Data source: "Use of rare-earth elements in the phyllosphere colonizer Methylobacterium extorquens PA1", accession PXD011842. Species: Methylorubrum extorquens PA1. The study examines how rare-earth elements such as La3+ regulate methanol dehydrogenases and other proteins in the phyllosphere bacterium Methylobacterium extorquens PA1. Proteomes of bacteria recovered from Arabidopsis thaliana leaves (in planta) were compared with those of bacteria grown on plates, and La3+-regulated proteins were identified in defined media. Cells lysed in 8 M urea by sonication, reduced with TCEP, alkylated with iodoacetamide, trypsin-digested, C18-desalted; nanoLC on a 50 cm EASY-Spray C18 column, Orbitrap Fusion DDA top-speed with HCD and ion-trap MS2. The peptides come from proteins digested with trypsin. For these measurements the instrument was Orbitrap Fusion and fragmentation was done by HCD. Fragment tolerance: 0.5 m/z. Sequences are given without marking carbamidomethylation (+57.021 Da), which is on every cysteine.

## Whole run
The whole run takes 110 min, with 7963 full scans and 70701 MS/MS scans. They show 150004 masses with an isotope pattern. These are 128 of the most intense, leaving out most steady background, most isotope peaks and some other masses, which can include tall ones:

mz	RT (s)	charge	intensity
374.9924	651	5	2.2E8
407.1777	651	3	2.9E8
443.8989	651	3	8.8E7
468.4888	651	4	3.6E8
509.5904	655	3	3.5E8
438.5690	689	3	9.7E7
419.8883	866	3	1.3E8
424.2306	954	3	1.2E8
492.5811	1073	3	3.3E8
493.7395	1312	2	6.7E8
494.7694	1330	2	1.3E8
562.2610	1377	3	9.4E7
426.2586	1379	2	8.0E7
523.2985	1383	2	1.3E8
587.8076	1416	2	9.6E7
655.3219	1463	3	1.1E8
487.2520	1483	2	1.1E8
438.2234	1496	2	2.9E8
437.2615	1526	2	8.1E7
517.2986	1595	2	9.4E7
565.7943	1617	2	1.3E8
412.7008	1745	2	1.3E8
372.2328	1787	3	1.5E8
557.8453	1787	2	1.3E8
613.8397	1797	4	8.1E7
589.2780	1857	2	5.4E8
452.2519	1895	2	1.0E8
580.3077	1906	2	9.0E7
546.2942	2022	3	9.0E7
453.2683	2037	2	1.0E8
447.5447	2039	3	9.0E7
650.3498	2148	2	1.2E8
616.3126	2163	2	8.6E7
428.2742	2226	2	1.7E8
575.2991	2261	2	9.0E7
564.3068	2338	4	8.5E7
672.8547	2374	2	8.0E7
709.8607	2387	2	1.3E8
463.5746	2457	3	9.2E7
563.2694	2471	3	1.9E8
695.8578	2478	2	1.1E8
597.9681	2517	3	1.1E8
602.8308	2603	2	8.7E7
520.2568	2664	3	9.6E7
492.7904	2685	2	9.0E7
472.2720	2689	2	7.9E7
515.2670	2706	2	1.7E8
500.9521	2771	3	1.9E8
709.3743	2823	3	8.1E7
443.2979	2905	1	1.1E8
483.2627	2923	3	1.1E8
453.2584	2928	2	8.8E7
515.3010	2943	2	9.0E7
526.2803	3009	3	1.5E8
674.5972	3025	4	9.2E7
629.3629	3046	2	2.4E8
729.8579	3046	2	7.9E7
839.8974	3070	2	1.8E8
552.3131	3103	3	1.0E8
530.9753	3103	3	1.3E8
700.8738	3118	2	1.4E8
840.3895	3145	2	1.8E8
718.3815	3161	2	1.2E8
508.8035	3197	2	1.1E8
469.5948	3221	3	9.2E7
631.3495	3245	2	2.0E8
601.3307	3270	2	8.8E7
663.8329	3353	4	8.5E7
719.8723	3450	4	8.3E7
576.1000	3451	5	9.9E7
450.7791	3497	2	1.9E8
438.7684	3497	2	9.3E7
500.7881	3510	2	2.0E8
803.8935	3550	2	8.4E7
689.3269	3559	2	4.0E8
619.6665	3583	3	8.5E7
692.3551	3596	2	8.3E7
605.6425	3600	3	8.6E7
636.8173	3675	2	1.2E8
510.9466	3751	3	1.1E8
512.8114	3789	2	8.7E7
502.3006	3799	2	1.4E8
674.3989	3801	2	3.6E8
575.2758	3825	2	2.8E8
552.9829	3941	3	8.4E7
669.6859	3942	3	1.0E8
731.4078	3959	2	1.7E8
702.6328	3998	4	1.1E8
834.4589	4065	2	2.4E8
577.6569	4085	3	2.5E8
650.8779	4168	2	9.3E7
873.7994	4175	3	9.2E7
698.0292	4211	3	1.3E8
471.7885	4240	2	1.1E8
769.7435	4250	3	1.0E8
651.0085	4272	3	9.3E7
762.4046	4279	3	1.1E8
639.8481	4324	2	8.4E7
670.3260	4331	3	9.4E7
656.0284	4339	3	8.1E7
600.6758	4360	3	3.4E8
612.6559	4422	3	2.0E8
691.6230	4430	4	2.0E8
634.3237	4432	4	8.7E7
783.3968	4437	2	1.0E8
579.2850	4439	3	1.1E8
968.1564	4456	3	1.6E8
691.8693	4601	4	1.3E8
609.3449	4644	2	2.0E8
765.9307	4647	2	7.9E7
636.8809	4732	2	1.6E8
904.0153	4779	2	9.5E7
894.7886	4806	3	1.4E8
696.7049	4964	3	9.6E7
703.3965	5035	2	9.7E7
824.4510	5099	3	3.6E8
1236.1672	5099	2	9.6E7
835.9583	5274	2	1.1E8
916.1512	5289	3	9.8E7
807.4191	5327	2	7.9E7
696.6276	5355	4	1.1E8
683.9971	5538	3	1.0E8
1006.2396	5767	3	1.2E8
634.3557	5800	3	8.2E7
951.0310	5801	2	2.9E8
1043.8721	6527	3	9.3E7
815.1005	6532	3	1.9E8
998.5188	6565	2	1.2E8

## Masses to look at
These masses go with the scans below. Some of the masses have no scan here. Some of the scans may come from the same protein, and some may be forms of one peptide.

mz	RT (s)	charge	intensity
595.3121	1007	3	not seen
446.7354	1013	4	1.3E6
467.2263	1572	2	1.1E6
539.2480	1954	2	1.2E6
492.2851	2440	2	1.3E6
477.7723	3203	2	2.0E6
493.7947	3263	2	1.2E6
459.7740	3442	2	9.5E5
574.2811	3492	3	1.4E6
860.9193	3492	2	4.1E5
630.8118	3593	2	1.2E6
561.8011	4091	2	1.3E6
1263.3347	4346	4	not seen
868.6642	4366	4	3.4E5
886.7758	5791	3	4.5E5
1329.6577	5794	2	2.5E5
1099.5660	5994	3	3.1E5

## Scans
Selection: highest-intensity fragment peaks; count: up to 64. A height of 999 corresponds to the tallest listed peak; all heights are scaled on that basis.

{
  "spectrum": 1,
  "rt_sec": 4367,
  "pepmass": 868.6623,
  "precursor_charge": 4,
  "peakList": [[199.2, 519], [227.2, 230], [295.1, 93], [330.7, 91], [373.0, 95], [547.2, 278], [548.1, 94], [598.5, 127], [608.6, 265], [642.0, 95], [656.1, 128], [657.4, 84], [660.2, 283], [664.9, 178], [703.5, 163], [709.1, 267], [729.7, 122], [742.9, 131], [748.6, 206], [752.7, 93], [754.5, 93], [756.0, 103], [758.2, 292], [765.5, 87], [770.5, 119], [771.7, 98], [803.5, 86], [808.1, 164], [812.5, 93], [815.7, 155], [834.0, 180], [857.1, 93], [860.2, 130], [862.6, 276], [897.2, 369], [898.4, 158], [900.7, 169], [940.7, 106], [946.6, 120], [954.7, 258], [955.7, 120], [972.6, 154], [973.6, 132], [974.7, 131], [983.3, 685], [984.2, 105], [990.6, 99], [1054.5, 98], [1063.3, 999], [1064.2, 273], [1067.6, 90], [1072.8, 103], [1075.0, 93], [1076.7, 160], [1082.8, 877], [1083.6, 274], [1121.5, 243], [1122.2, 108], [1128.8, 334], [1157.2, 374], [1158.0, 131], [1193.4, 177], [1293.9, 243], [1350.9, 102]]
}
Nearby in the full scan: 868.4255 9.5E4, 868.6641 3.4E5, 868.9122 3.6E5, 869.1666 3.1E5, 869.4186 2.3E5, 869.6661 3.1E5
Best hit: ILPGGTAYLSDAGMCGDYDSVLGMQKDEPVRR [almost certain, 99%]
Source protein: TIGR00282 family metallophosphoesterase (KEC54_13265, A0AAX3WLG8, Methylorubrum extorquens)
What each peak is: 664.9 (y11++), 758.2 (y13++), 897.2 (y15++), 954.7 (y16++), 983.3 (y17++), 1063.3 (y18++), 1128.8 (y19++), 1157.2 (y20++), 834.0 (y22+++), 1293.9 (y23++), 900.7 (y24+++), 1082.8 (y30+++), 227.2 (b2), 1072.8 (b21++), 199.2 (a2)

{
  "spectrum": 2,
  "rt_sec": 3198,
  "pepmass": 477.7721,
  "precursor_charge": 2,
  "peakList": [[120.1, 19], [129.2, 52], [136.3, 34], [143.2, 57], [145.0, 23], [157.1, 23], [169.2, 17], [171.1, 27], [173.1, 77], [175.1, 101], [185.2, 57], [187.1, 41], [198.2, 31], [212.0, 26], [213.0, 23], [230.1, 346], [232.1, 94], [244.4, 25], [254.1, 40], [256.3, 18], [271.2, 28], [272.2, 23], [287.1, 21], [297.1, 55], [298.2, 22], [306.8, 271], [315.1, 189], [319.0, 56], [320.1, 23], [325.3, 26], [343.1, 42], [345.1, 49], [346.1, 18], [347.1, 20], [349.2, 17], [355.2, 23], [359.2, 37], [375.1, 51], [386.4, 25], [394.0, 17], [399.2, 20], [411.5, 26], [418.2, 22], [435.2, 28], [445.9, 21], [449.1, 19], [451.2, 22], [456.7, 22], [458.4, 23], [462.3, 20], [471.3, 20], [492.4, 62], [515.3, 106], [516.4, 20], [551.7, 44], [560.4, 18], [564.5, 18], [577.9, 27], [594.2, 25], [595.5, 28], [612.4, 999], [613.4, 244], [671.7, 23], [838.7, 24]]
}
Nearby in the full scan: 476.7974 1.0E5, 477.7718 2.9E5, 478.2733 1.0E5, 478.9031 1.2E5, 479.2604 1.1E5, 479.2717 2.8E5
Best hit: DGGIPGVAIR [almost certain, 99%]
Source protein: UDP-N-acetylenolpyruvoylglucosamine reductase (murB, A9VWV7, Methylorubrum extorquens)
What each peak is: 175.1 (y1), 359.2 (y3), 458.4 (y4), 515.3 (y5), 612.4 (y6), 306.8 (y6++), 173.1 (b2), 230.1 (b3), 343.1 (b4), 271.2 (y2-NH3), 595.5 (y6-NH3), 212.0 (b3-H2O), 145.0 (a2), 315.1 (a4), 516.4 (y5 isotope), 613.4 (y6 isotope)

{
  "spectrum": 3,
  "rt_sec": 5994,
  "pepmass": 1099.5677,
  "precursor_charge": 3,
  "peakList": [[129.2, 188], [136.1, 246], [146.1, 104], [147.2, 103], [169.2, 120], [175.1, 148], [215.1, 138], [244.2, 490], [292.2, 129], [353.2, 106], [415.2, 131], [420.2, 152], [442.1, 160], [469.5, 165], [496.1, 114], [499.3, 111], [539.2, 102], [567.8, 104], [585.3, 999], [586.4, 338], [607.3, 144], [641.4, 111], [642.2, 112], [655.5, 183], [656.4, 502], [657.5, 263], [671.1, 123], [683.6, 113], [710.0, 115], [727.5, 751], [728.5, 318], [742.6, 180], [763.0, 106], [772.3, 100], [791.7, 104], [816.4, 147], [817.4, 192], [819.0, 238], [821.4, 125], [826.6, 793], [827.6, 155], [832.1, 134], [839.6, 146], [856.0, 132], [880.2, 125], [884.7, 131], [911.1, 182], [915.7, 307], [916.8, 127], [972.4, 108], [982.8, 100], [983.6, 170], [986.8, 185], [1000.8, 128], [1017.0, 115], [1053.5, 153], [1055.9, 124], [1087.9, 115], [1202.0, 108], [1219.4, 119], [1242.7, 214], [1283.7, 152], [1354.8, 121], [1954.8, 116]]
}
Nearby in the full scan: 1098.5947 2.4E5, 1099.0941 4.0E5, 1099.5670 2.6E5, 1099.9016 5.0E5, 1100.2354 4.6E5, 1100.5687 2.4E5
Best hit: LGGACDLEVVDIYQQPALAGEDGVVAAPTLVR [highly likely, 90%]
Source protein: Circadian clock KaiB family protein (KEC54_23060, A0AAX3WET4, Methylorubrum extorquens)
What each peak is: 175.1 (y1), 585.3 (y5), 656.4 (y6), 727.5 (y7), 826.6 (y8), 1283.7 (y13), 1354.8 (y14), 816.4 (b8), 1242.7 (b12), 880.2 (b16++), 915.7 (b17++), 972.4 (b18++), 136.1 (Imm-Y), 586.4 (y5 isotope), 657.5 (y6 isotope), 728.5 (y7 isotope), 827.6 (y8 isotope)

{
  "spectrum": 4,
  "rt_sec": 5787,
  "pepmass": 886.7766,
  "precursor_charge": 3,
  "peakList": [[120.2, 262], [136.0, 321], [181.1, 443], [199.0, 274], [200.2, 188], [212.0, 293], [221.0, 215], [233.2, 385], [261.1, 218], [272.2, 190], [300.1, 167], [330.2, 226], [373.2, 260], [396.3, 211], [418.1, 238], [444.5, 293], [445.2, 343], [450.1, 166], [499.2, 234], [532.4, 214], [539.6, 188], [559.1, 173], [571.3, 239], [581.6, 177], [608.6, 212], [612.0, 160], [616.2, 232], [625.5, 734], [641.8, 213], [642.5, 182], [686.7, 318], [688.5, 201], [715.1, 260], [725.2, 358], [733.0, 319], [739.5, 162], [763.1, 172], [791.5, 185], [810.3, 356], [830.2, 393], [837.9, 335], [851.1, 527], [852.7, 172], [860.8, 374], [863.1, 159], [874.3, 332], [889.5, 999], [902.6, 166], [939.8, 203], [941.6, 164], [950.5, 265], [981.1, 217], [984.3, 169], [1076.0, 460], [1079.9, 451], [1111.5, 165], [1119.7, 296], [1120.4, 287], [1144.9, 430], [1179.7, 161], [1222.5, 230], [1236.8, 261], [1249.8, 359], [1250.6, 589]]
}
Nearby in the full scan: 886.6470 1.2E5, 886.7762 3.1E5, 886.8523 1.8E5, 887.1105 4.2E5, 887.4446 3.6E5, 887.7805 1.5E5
Best hit: LFSALDGFVSTEAAPTYPPYNIER [highly likely, 90%]
Source protein: Heat shock protein Hsp20 (Mchl_5016, B7KTG1, Methylorubrum extorquens)
What each peak is: 791.5 (y6), 396.3 (y6++), 1249.8 (y10), 261.1 (b2), 532.4 (b5), 950.5 (b9), 330.2 (b3-H2O), 233.2 (a2), 625.5 (b12-H2O++ or y10++), 1120.4 (y20++ or b11-H2O), 120.2 (Imm-F), 136.0 (Imm-Y)

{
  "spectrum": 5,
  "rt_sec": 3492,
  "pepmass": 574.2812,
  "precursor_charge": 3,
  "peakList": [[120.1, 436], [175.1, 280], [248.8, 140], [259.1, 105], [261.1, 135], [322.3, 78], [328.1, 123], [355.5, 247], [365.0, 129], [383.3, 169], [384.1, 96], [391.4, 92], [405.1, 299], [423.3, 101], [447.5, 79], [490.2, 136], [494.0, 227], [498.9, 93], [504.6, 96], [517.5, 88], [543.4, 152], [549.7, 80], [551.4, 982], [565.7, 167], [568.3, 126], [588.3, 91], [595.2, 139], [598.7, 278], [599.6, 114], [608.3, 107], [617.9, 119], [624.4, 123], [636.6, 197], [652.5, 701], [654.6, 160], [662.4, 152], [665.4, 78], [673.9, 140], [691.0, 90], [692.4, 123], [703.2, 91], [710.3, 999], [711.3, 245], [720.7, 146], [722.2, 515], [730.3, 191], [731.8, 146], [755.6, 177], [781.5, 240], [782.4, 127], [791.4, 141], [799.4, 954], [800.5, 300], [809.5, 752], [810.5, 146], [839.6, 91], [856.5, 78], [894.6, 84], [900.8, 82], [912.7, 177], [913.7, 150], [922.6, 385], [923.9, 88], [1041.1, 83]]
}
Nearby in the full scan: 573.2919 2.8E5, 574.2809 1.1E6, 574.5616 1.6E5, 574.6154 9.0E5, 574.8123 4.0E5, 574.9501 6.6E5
Best hit: HSSAPDDVIFTGATFR [almost certain, 99%]
Source protein: UDP-N-acetylenolpyruvoylglucosamine reductase (murB, A9VWV7, Methylorubrum extorquens)
What each peak is: 175.1 (y1), 322.3 (y2), 423.3 (y3), 551.4 (y5), 652.5 (y6), 799.4 (y7), 912.7 (y8), 383.3 (b4), 595.2 (b6), 710.3 (b7), 809.5 (b8), 922.6 (b9), 692.4 (b7-H2O), 120.1 (Imm-F), 711.3 (b7 isotope), 800.5 (y7 isotope), 810.5 (b8 isotope)

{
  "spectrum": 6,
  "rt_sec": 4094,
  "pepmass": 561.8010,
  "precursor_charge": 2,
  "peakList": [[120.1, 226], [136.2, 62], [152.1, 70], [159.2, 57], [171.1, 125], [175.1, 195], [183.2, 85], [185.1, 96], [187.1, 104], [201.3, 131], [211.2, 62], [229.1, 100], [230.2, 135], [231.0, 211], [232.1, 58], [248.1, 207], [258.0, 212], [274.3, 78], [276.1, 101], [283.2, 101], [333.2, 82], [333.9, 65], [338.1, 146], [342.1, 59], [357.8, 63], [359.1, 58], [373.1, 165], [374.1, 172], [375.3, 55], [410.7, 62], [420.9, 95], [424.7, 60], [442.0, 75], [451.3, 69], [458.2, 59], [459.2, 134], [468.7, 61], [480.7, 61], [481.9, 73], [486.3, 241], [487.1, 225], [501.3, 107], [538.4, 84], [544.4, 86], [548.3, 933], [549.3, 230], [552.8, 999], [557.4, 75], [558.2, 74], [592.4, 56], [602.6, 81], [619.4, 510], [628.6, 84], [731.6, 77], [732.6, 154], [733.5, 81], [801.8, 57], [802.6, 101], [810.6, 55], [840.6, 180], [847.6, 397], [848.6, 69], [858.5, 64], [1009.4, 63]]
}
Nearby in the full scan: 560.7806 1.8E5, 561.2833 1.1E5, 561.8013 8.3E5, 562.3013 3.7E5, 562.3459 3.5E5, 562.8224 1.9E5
Best hit: QFDLAPLYR [almost certain, 99%]
Source protein: Heat shock protein Hsp20 (Mchl_5016, B7KTG1, Methylorubrum extorquens)
What each peak is: 175.1 (y1), 338.1 (y2), 451.3 (y3), 548.3 (y4), 619.4 (y5), 732.6 (y6), 847.6 (y7), 276.1 (b2), 258.0 (b2-H2O), 373.1 (b3-H2O), 374.1 (b3-NH3), 486.3 (b4-H2O), 557.4 (b5-H2O), 248.1 (a2), 552.8 (prec-H2O++), 120.1 (Imm-F), 136.2 (Imm-Y), 549.3 (y4 isotope), 733.5 (y6 isotope), 848.6 (y7 isotope)

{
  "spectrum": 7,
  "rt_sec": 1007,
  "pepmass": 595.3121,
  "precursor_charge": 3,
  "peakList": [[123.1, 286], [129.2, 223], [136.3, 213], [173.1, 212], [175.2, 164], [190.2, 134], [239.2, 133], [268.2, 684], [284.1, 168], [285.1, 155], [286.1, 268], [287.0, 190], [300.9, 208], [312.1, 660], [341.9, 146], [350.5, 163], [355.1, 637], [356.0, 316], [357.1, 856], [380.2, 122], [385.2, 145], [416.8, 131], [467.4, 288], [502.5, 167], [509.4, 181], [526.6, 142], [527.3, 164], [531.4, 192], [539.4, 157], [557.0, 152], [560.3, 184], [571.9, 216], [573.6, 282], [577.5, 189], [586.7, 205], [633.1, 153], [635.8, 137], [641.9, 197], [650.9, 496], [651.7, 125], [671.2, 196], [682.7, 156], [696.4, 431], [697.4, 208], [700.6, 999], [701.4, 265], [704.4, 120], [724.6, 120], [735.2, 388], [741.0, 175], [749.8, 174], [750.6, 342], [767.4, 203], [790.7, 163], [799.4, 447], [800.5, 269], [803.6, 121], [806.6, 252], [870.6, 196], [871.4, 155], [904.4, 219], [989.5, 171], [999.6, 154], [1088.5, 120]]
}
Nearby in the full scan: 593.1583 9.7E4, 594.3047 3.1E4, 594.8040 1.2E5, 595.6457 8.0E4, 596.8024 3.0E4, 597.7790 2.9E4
Best hit: ATLVVGTHTHAPTADHR [almost certain, 99%]
Source protein: TIGR00282 family metallophosphoesterase (KEC54_13265, A0AAX3WLG8, Methylorubrum extorquens)
What each peak is: 175.2 (y1), 312.1 (y2), 696.4 (y6), 767.4 (y7), 904.4 (y8), 650.9 (y12++), 700.6 (y13++), 749.8 (y14++), 806.6 (y15++), 173.1 (b2), 286.1 (b3), 385.2 (b4), 509.4 (b10++), 1088.5 (b11), 268.2 (b3-H2O), 999.6 (b10-H2O), 571.9 (y10++ or y16+++), 697.4 (y6 isotope)

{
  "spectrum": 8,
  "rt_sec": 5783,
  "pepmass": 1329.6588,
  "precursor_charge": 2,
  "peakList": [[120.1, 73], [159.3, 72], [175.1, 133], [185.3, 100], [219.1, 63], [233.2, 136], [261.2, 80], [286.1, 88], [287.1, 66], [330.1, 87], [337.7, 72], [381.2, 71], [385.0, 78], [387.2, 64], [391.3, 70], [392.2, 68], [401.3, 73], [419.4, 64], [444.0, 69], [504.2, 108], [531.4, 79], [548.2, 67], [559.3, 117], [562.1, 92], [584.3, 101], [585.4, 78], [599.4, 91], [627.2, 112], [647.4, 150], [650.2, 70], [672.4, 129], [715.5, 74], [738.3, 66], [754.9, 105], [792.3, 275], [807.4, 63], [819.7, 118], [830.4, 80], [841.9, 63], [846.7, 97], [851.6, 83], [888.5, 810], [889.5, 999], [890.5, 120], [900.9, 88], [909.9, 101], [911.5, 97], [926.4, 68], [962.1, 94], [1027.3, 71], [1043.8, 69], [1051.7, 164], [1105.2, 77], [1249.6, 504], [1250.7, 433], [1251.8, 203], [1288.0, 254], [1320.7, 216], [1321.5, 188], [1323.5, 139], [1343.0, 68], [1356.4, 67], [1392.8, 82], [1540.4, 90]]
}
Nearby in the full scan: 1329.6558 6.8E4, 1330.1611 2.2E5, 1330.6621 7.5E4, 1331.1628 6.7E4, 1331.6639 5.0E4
Best hit: LFSALDGFVSTEAAPTYPPYNIER [highly likely, 90%]
Source protein: Heat shock protein Hsp20 (Mchl_5016, B7KTG1, Methylorubrum extorquens)
What each peak is: 175.1 (y1), 531.4 (y4), 888.5 (y7), 1051.7 (y8), 1249.6 (y10), 261.2 (b2), 419.4 (b4), 647.4 (b6), 851.6 (b8), 330.1 (b3-H2O), 401.3 (b4-H2O), 233.2 (a2), 391.3 (a4), 120.1 (Imm-F), 1250.7 (y10 isotope)

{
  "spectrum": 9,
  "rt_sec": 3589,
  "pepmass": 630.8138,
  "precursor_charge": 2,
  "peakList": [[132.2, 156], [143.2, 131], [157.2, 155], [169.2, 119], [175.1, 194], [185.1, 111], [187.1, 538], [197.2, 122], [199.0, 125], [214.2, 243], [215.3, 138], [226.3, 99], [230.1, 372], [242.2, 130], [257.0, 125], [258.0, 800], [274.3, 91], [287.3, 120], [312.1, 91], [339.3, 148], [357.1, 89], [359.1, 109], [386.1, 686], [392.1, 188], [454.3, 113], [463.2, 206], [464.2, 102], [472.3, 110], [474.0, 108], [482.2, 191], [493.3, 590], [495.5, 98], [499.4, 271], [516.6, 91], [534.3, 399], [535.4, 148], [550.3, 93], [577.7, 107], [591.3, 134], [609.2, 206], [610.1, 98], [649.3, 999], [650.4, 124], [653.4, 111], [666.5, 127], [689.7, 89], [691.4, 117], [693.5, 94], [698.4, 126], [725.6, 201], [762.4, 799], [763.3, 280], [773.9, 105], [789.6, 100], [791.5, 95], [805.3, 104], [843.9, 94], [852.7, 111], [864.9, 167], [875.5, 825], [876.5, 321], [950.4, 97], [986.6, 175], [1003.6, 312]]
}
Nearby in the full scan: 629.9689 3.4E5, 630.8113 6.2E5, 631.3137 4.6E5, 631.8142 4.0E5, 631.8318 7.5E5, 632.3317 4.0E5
Best hit: AWQLIDAAGCR [almost certain, 99%]
Source protein: UDP-N-acetylenolpyruvoylglucosamine reductase (murB, A9VWV7, Methylorubrum extorquens)
What each peak is: 175.1 (y1), 392.1 (y3), 463.2 (y4), 534.3 (y5), 649.3 (y6), 762.4 (y7), 875.5 (y8), 1003.6 (y9), 258.0 (b2), 386.1 (b3), 157.2 (y1-H2O), 482.2 (b4-NH3), 230.1 (a2), 535.4 (y5 isotope), 650.4 (y6 isotope), 763.3 (y7 isotope), 876.5 (y8 isotope)

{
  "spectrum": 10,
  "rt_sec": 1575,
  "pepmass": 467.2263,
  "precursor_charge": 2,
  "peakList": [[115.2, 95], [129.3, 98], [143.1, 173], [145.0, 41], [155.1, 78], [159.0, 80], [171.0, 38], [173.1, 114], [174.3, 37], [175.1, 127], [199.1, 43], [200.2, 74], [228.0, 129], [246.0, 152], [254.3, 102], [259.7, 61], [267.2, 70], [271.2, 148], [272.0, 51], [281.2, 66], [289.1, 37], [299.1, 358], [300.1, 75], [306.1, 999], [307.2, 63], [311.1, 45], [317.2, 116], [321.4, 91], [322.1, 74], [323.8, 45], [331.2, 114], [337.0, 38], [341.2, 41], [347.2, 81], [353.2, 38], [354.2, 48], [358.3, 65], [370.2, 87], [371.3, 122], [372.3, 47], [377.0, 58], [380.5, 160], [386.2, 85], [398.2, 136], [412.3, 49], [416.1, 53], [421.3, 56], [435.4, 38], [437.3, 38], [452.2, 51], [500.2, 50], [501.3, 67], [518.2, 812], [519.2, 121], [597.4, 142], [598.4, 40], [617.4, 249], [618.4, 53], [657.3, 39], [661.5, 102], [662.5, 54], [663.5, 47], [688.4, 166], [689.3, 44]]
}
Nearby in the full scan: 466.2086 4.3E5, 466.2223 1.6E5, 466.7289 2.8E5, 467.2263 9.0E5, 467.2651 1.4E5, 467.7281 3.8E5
Best hit: SGTAVPDMR [almost certain, 99%]
Source protein: UDP-N-acetylenolpyruvoylglucosamine reductase (murB, A9VWV7, Methylorubrum extorquens)
What each peak is: 175.1 (y1), 306.1 (y2), 421.3 (y3), 518.2 (y4), 617.4 (y5), 688.4 (y6), 145.0 (b2), 246.0 (b3), 317.2 (b4), 500.2 (y4-H2O), 501.3 (y4-NH3), 228.0 (b3-H2O), 299.1 (b4-H2O), 398.2 (b5-H2O), 519.2 (y4 isotope), 618.4 (y5 isotope), 689.3 (y6 isotope)

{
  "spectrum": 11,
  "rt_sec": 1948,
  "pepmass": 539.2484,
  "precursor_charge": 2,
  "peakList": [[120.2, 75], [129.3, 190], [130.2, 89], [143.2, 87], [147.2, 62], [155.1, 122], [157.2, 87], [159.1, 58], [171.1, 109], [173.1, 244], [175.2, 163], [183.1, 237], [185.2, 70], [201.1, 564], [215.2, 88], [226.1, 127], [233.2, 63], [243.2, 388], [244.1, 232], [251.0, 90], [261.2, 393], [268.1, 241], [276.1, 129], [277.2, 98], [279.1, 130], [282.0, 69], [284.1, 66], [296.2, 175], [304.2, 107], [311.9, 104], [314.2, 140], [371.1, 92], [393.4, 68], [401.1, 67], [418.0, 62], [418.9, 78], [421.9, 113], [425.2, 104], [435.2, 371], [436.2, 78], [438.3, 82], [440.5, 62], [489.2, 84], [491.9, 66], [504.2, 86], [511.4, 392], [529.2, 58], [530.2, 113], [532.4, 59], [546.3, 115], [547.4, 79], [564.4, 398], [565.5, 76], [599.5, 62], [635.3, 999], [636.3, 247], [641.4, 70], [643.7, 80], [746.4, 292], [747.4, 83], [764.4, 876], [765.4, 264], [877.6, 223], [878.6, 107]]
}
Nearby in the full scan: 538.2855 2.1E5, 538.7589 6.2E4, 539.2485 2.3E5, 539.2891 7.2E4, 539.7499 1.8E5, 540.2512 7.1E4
Best hit: EAIEAEMER [almost certain, 99%]
Source protein: UDP-N-acetylenolpyruvoylglucosamine reductase (murB, A9VWV7, Methylorubrum extorquens)
What each peak is: 175.2 (y1), 304.2 (y2), 435.2 (y3), 564.4 (y4), 635.3 (y5), 764.4 (y6), 877.6 (y7), 201.1 (b2), 314.2 (b3), 157.2 (y1-H2O), 546.3 (y4-H2O), 183.1 (b2-H2O), 296.2 (b3-H2O), 425.2 (b4-H2O), 173.1 (a2), 746.4 (y6-H2O or a7), 530.2 (prec-H2O++), 436.2 (y3 isotope), 565.5 (y4 isotope), 636.3 (y5 isotope), 765.4 (y6 isotope), 878.6 (y7 isotope)

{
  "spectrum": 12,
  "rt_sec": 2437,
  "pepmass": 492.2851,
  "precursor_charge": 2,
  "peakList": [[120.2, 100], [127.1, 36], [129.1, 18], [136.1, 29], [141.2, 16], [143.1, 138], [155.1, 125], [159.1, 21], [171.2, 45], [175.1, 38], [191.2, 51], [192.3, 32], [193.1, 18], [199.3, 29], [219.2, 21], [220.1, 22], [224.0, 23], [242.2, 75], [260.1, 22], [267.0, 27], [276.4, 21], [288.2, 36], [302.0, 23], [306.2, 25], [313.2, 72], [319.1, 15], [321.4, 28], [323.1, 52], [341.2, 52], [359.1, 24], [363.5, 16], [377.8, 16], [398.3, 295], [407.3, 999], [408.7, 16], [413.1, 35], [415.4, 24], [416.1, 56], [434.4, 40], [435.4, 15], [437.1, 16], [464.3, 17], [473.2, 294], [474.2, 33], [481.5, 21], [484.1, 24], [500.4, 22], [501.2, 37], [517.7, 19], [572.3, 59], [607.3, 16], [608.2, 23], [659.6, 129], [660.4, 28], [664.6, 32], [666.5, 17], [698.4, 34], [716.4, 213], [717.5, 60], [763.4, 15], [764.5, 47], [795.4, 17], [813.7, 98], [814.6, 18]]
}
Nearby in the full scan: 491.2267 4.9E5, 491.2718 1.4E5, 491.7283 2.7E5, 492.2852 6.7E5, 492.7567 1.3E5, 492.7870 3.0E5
Best hit: GIPGSVGGALR [almost certain, 99%]
Source protein: UDP-N-acetylenolpyruvoylglucosamine reductase (murB, A9VWV7, Methylorubrum extorquens)
What each peak is: 175.1 (y1), 288.2 (y2), 473.2 (y5), 572.3 (y6), 659.6 (y7), 716.4 (y8), 813.7 (y9), 407.3 (y9++), 171.2 (b2), 341.2 (y3-H2O), 698.4 (y8-H2O), 143.1 (a2), 398.3 (y4-H2O or y9-H2O++), 474.2 (y5 isotope), 660.4 (y7 isotope), 717.5 (y8 isotope), 814.6 (y9 isotope)

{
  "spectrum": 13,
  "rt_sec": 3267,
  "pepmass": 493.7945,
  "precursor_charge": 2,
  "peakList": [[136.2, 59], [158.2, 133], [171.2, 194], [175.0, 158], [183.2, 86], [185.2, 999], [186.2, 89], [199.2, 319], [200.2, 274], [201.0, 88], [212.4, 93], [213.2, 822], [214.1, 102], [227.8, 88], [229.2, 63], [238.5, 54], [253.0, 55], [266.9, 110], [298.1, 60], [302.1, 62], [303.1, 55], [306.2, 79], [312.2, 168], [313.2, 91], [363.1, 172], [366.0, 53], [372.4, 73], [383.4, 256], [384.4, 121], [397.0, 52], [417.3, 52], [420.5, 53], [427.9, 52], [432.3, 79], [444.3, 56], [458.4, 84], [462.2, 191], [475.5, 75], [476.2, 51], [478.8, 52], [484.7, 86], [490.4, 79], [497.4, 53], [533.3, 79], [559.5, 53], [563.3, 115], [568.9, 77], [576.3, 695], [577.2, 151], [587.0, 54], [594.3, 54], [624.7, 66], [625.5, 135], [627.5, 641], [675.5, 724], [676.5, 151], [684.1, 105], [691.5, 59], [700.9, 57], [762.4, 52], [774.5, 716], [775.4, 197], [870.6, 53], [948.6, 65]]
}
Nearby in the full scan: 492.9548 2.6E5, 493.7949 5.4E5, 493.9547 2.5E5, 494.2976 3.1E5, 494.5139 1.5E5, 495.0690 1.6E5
Best hit: VLVVNVMGR [almost certain, 99%]
Source protein: TIGR00282 family metallophosphoesterase (KEC54_13265, A0AAX3WLG8, Methylorubrum extorquens)
What each peak is: 175.0 (y1), 363.1 (y3), 462.2 (y4), 576.3 (y5), 675.5 (y6), 774.5 (y7), 213.2 (b2), 312.2 (b3), 158.2 (y1-NH3), 870.6 (y8-NH3), 185.2 (a2), 497.4 (a5), 484.7 (prec-H2O++), 577.2 (y5 isotope), 676.5 (y6 isotope), 775.4 (y7 isotope)

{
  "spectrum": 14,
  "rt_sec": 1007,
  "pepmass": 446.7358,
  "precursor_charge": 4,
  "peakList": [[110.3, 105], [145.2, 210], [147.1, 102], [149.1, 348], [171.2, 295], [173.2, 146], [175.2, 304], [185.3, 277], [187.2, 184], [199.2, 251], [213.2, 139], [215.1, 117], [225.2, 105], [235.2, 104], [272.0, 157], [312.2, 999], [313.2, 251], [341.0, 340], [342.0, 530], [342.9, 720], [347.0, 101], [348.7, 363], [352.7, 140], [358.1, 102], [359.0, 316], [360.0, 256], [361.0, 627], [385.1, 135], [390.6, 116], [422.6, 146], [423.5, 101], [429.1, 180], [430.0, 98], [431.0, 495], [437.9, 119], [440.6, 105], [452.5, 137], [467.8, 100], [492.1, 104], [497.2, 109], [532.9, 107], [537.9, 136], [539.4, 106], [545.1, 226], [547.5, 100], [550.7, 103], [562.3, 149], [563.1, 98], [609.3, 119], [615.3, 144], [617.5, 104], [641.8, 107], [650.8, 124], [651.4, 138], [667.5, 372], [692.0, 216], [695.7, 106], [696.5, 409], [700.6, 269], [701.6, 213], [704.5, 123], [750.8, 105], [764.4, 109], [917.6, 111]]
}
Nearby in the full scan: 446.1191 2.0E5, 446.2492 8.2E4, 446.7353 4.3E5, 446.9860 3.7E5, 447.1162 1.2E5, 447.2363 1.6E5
The same neutral mass as scan 7, at another charge and at about the same time. Recurring here: that scan's b2, y1, y2, y6, y12++ and y13++.
Best hit: ATLVVGTHTHAPTADHR [almost certain, 99%]
Source protein: TIGR00282 family metallophosphoesterase (KEC54_13265, A0AAX3WLG8, Methylorubrum extorquens)
What each peak is: 175.2 (y1), 312.2 (y2), 696.5 (y6), 348.7 (y6++), 650.8 (y12++), 700.6 (y13++), 173.2 (b2), 545.1 (b11++), 145.2 (a2), 110.3 (Imm-H)

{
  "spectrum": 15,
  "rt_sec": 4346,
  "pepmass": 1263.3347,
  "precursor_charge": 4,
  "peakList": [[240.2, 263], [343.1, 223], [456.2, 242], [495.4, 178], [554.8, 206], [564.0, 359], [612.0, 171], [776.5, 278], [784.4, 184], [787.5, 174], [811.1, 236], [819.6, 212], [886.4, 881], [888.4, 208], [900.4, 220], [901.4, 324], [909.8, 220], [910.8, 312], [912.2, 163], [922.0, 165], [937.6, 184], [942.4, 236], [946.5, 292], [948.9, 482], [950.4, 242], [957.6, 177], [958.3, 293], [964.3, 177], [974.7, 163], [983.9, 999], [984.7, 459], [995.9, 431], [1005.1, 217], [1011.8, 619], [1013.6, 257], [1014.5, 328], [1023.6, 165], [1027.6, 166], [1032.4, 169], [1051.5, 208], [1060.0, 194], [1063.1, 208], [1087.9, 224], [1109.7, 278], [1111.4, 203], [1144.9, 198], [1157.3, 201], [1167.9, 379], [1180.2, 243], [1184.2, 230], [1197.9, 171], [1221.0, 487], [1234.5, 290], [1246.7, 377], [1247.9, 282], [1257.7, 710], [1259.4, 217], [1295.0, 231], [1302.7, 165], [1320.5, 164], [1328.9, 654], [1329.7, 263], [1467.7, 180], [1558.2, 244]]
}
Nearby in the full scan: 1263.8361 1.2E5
Best hit: no reliable match

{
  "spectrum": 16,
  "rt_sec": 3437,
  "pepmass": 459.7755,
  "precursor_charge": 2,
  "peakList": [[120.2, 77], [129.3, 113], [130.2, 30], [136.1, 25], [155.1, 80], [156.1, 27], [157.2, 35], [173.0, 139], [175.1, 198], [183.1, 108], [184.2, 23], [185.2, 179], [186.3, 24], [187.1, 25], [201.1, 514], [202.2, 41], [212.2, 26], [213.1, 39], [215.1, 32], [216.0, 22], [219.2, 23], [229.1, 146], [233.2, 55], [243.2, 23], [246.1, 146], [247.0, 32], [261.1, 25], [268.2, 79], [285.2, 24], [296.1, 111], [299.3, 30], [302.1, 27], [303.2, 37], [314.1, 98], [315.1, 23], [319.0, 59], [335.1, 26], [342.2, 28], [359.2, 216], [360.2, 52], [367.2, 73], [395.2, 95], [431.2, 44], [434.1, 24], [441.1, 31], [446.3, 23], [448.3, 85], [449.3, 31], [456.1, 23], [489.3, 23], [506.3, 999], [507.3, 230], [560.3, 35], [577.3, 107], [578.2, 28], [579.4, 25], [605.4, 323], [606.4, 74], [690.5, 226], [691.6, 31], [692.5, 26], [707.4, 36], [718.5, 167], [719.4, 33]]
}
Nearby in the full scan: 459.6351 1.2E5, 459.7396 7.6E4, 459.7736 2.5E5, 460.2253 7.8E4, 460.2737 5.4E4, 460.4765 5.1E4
Best hit: EALVFIAR [almost certain, 99%]
Source protein: TIGR00282 family metallophosphoesterase (KEC54_13265, A0AAX3WLG8, Methylorubrum extorquens)
What each peak is: 175.1 (y1), 246.1 (y2), 359.2 (y3), 506.3 (y4), 605.4 (y5), 718.5 (y6), 201.1 (b2), 314.1 (b3), 560.3 (b5), 229.1 (y2-NH3), 342.2 (y3-NH3), 489.3 (y4-NH3), 183.1 (b2-H2O), 296.1 (b3-H2O), 395.2 (b4-H2O), 173.0 (a2), 360.2 (y3 isotope), 507.3 (y4 isotope), 606.4 (y5 isotope), 719.4 (y6 isotope)

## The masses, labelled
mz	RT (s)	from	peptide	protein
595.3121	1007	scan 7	ATLVVGTHTHAPTADHR	TIGR00282 family metallophosphoesterase (A0AAX3WLG8)
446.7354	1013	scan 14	ATLVVGTHTHAPTADHR	TIGR00282 family metallophosphoesterase (A0AAX3WLG8)
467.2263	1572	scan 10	SGTAVPDMR	murB
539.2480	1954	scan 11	EAIEAEMER	murB
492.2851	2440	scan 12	GIPGSVGGALR	murB
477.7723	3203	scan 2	DGGIPGVAIR	murB
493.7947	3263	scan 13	VLVVNVMGR	TIGR00282 family metallophosphoesterase (A0AAX3WLG8)
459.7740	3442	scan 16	EALVFIAR	TIGR00282 family metallophosphoesterase (A0AAX3WLG8)
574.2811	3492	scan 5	HSSAPDDVIFTGATFR	murB
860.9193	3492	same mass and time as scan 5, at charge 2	HSSAPDDVIFTGATFR	murB
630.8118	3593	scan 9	AWQLIDAAGCR	murB
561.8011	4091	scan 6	QFDLAPLYR	Heat shock protein Hsp20 (B7KTG1)
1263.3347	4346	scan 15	unlabelled	-
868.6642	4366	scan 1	ILPGGTAYLSDAGMCGDYDSVLGMQKDEPVRR	TIGR00282 family metallophosphoesterase (A0AAX3WLG8)
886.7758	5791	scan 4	LFSALDGFVSTEAAPTYPPYNIER	Heat shock protein Hsp20 (B7KTG1)
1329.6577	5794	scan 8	LFSALDGFVSTEAAPTYPPYNIER	Heat shock protein Hsp20 (B7KTG1)
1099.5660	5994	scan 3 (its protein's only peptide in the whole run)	LGGACDLEVVDIYQQPALAGEDGVVAAPTLVR	Circadian clock KaiB family protein (A0AAX3WET4) (rests on one peptide)

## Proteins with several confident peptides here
- Scans 1, 7, 13, 14 and 16: 4 peptides of TIGR00282 family metallophosphoesterase (KEC54_13265, A0AAX3WLG8, Methylorubrum extorquens). These scans cover residues 74-81, 111-119 and 171-219 of its 273 residues.
- Scans 2, 5, 9, 10, 11 and 12: 6 peptides of UDP-N-acetylenolpyruvoylglucosamine reductase (murB, A9VWV7, Methylorubrum extorquens). These scans cover residues 77-86, 104-112, 130-140, 180-195, 202-210 and 238-248 of its 309 residues.
- Scans 4, 6 and 8: 2 peptides of Heat shock protein Hsp20 (Mchl_5016, B7KTG1, Methylorubrum extorquens). These scans cover residues 3-11 and 19-42 of its 156 residues.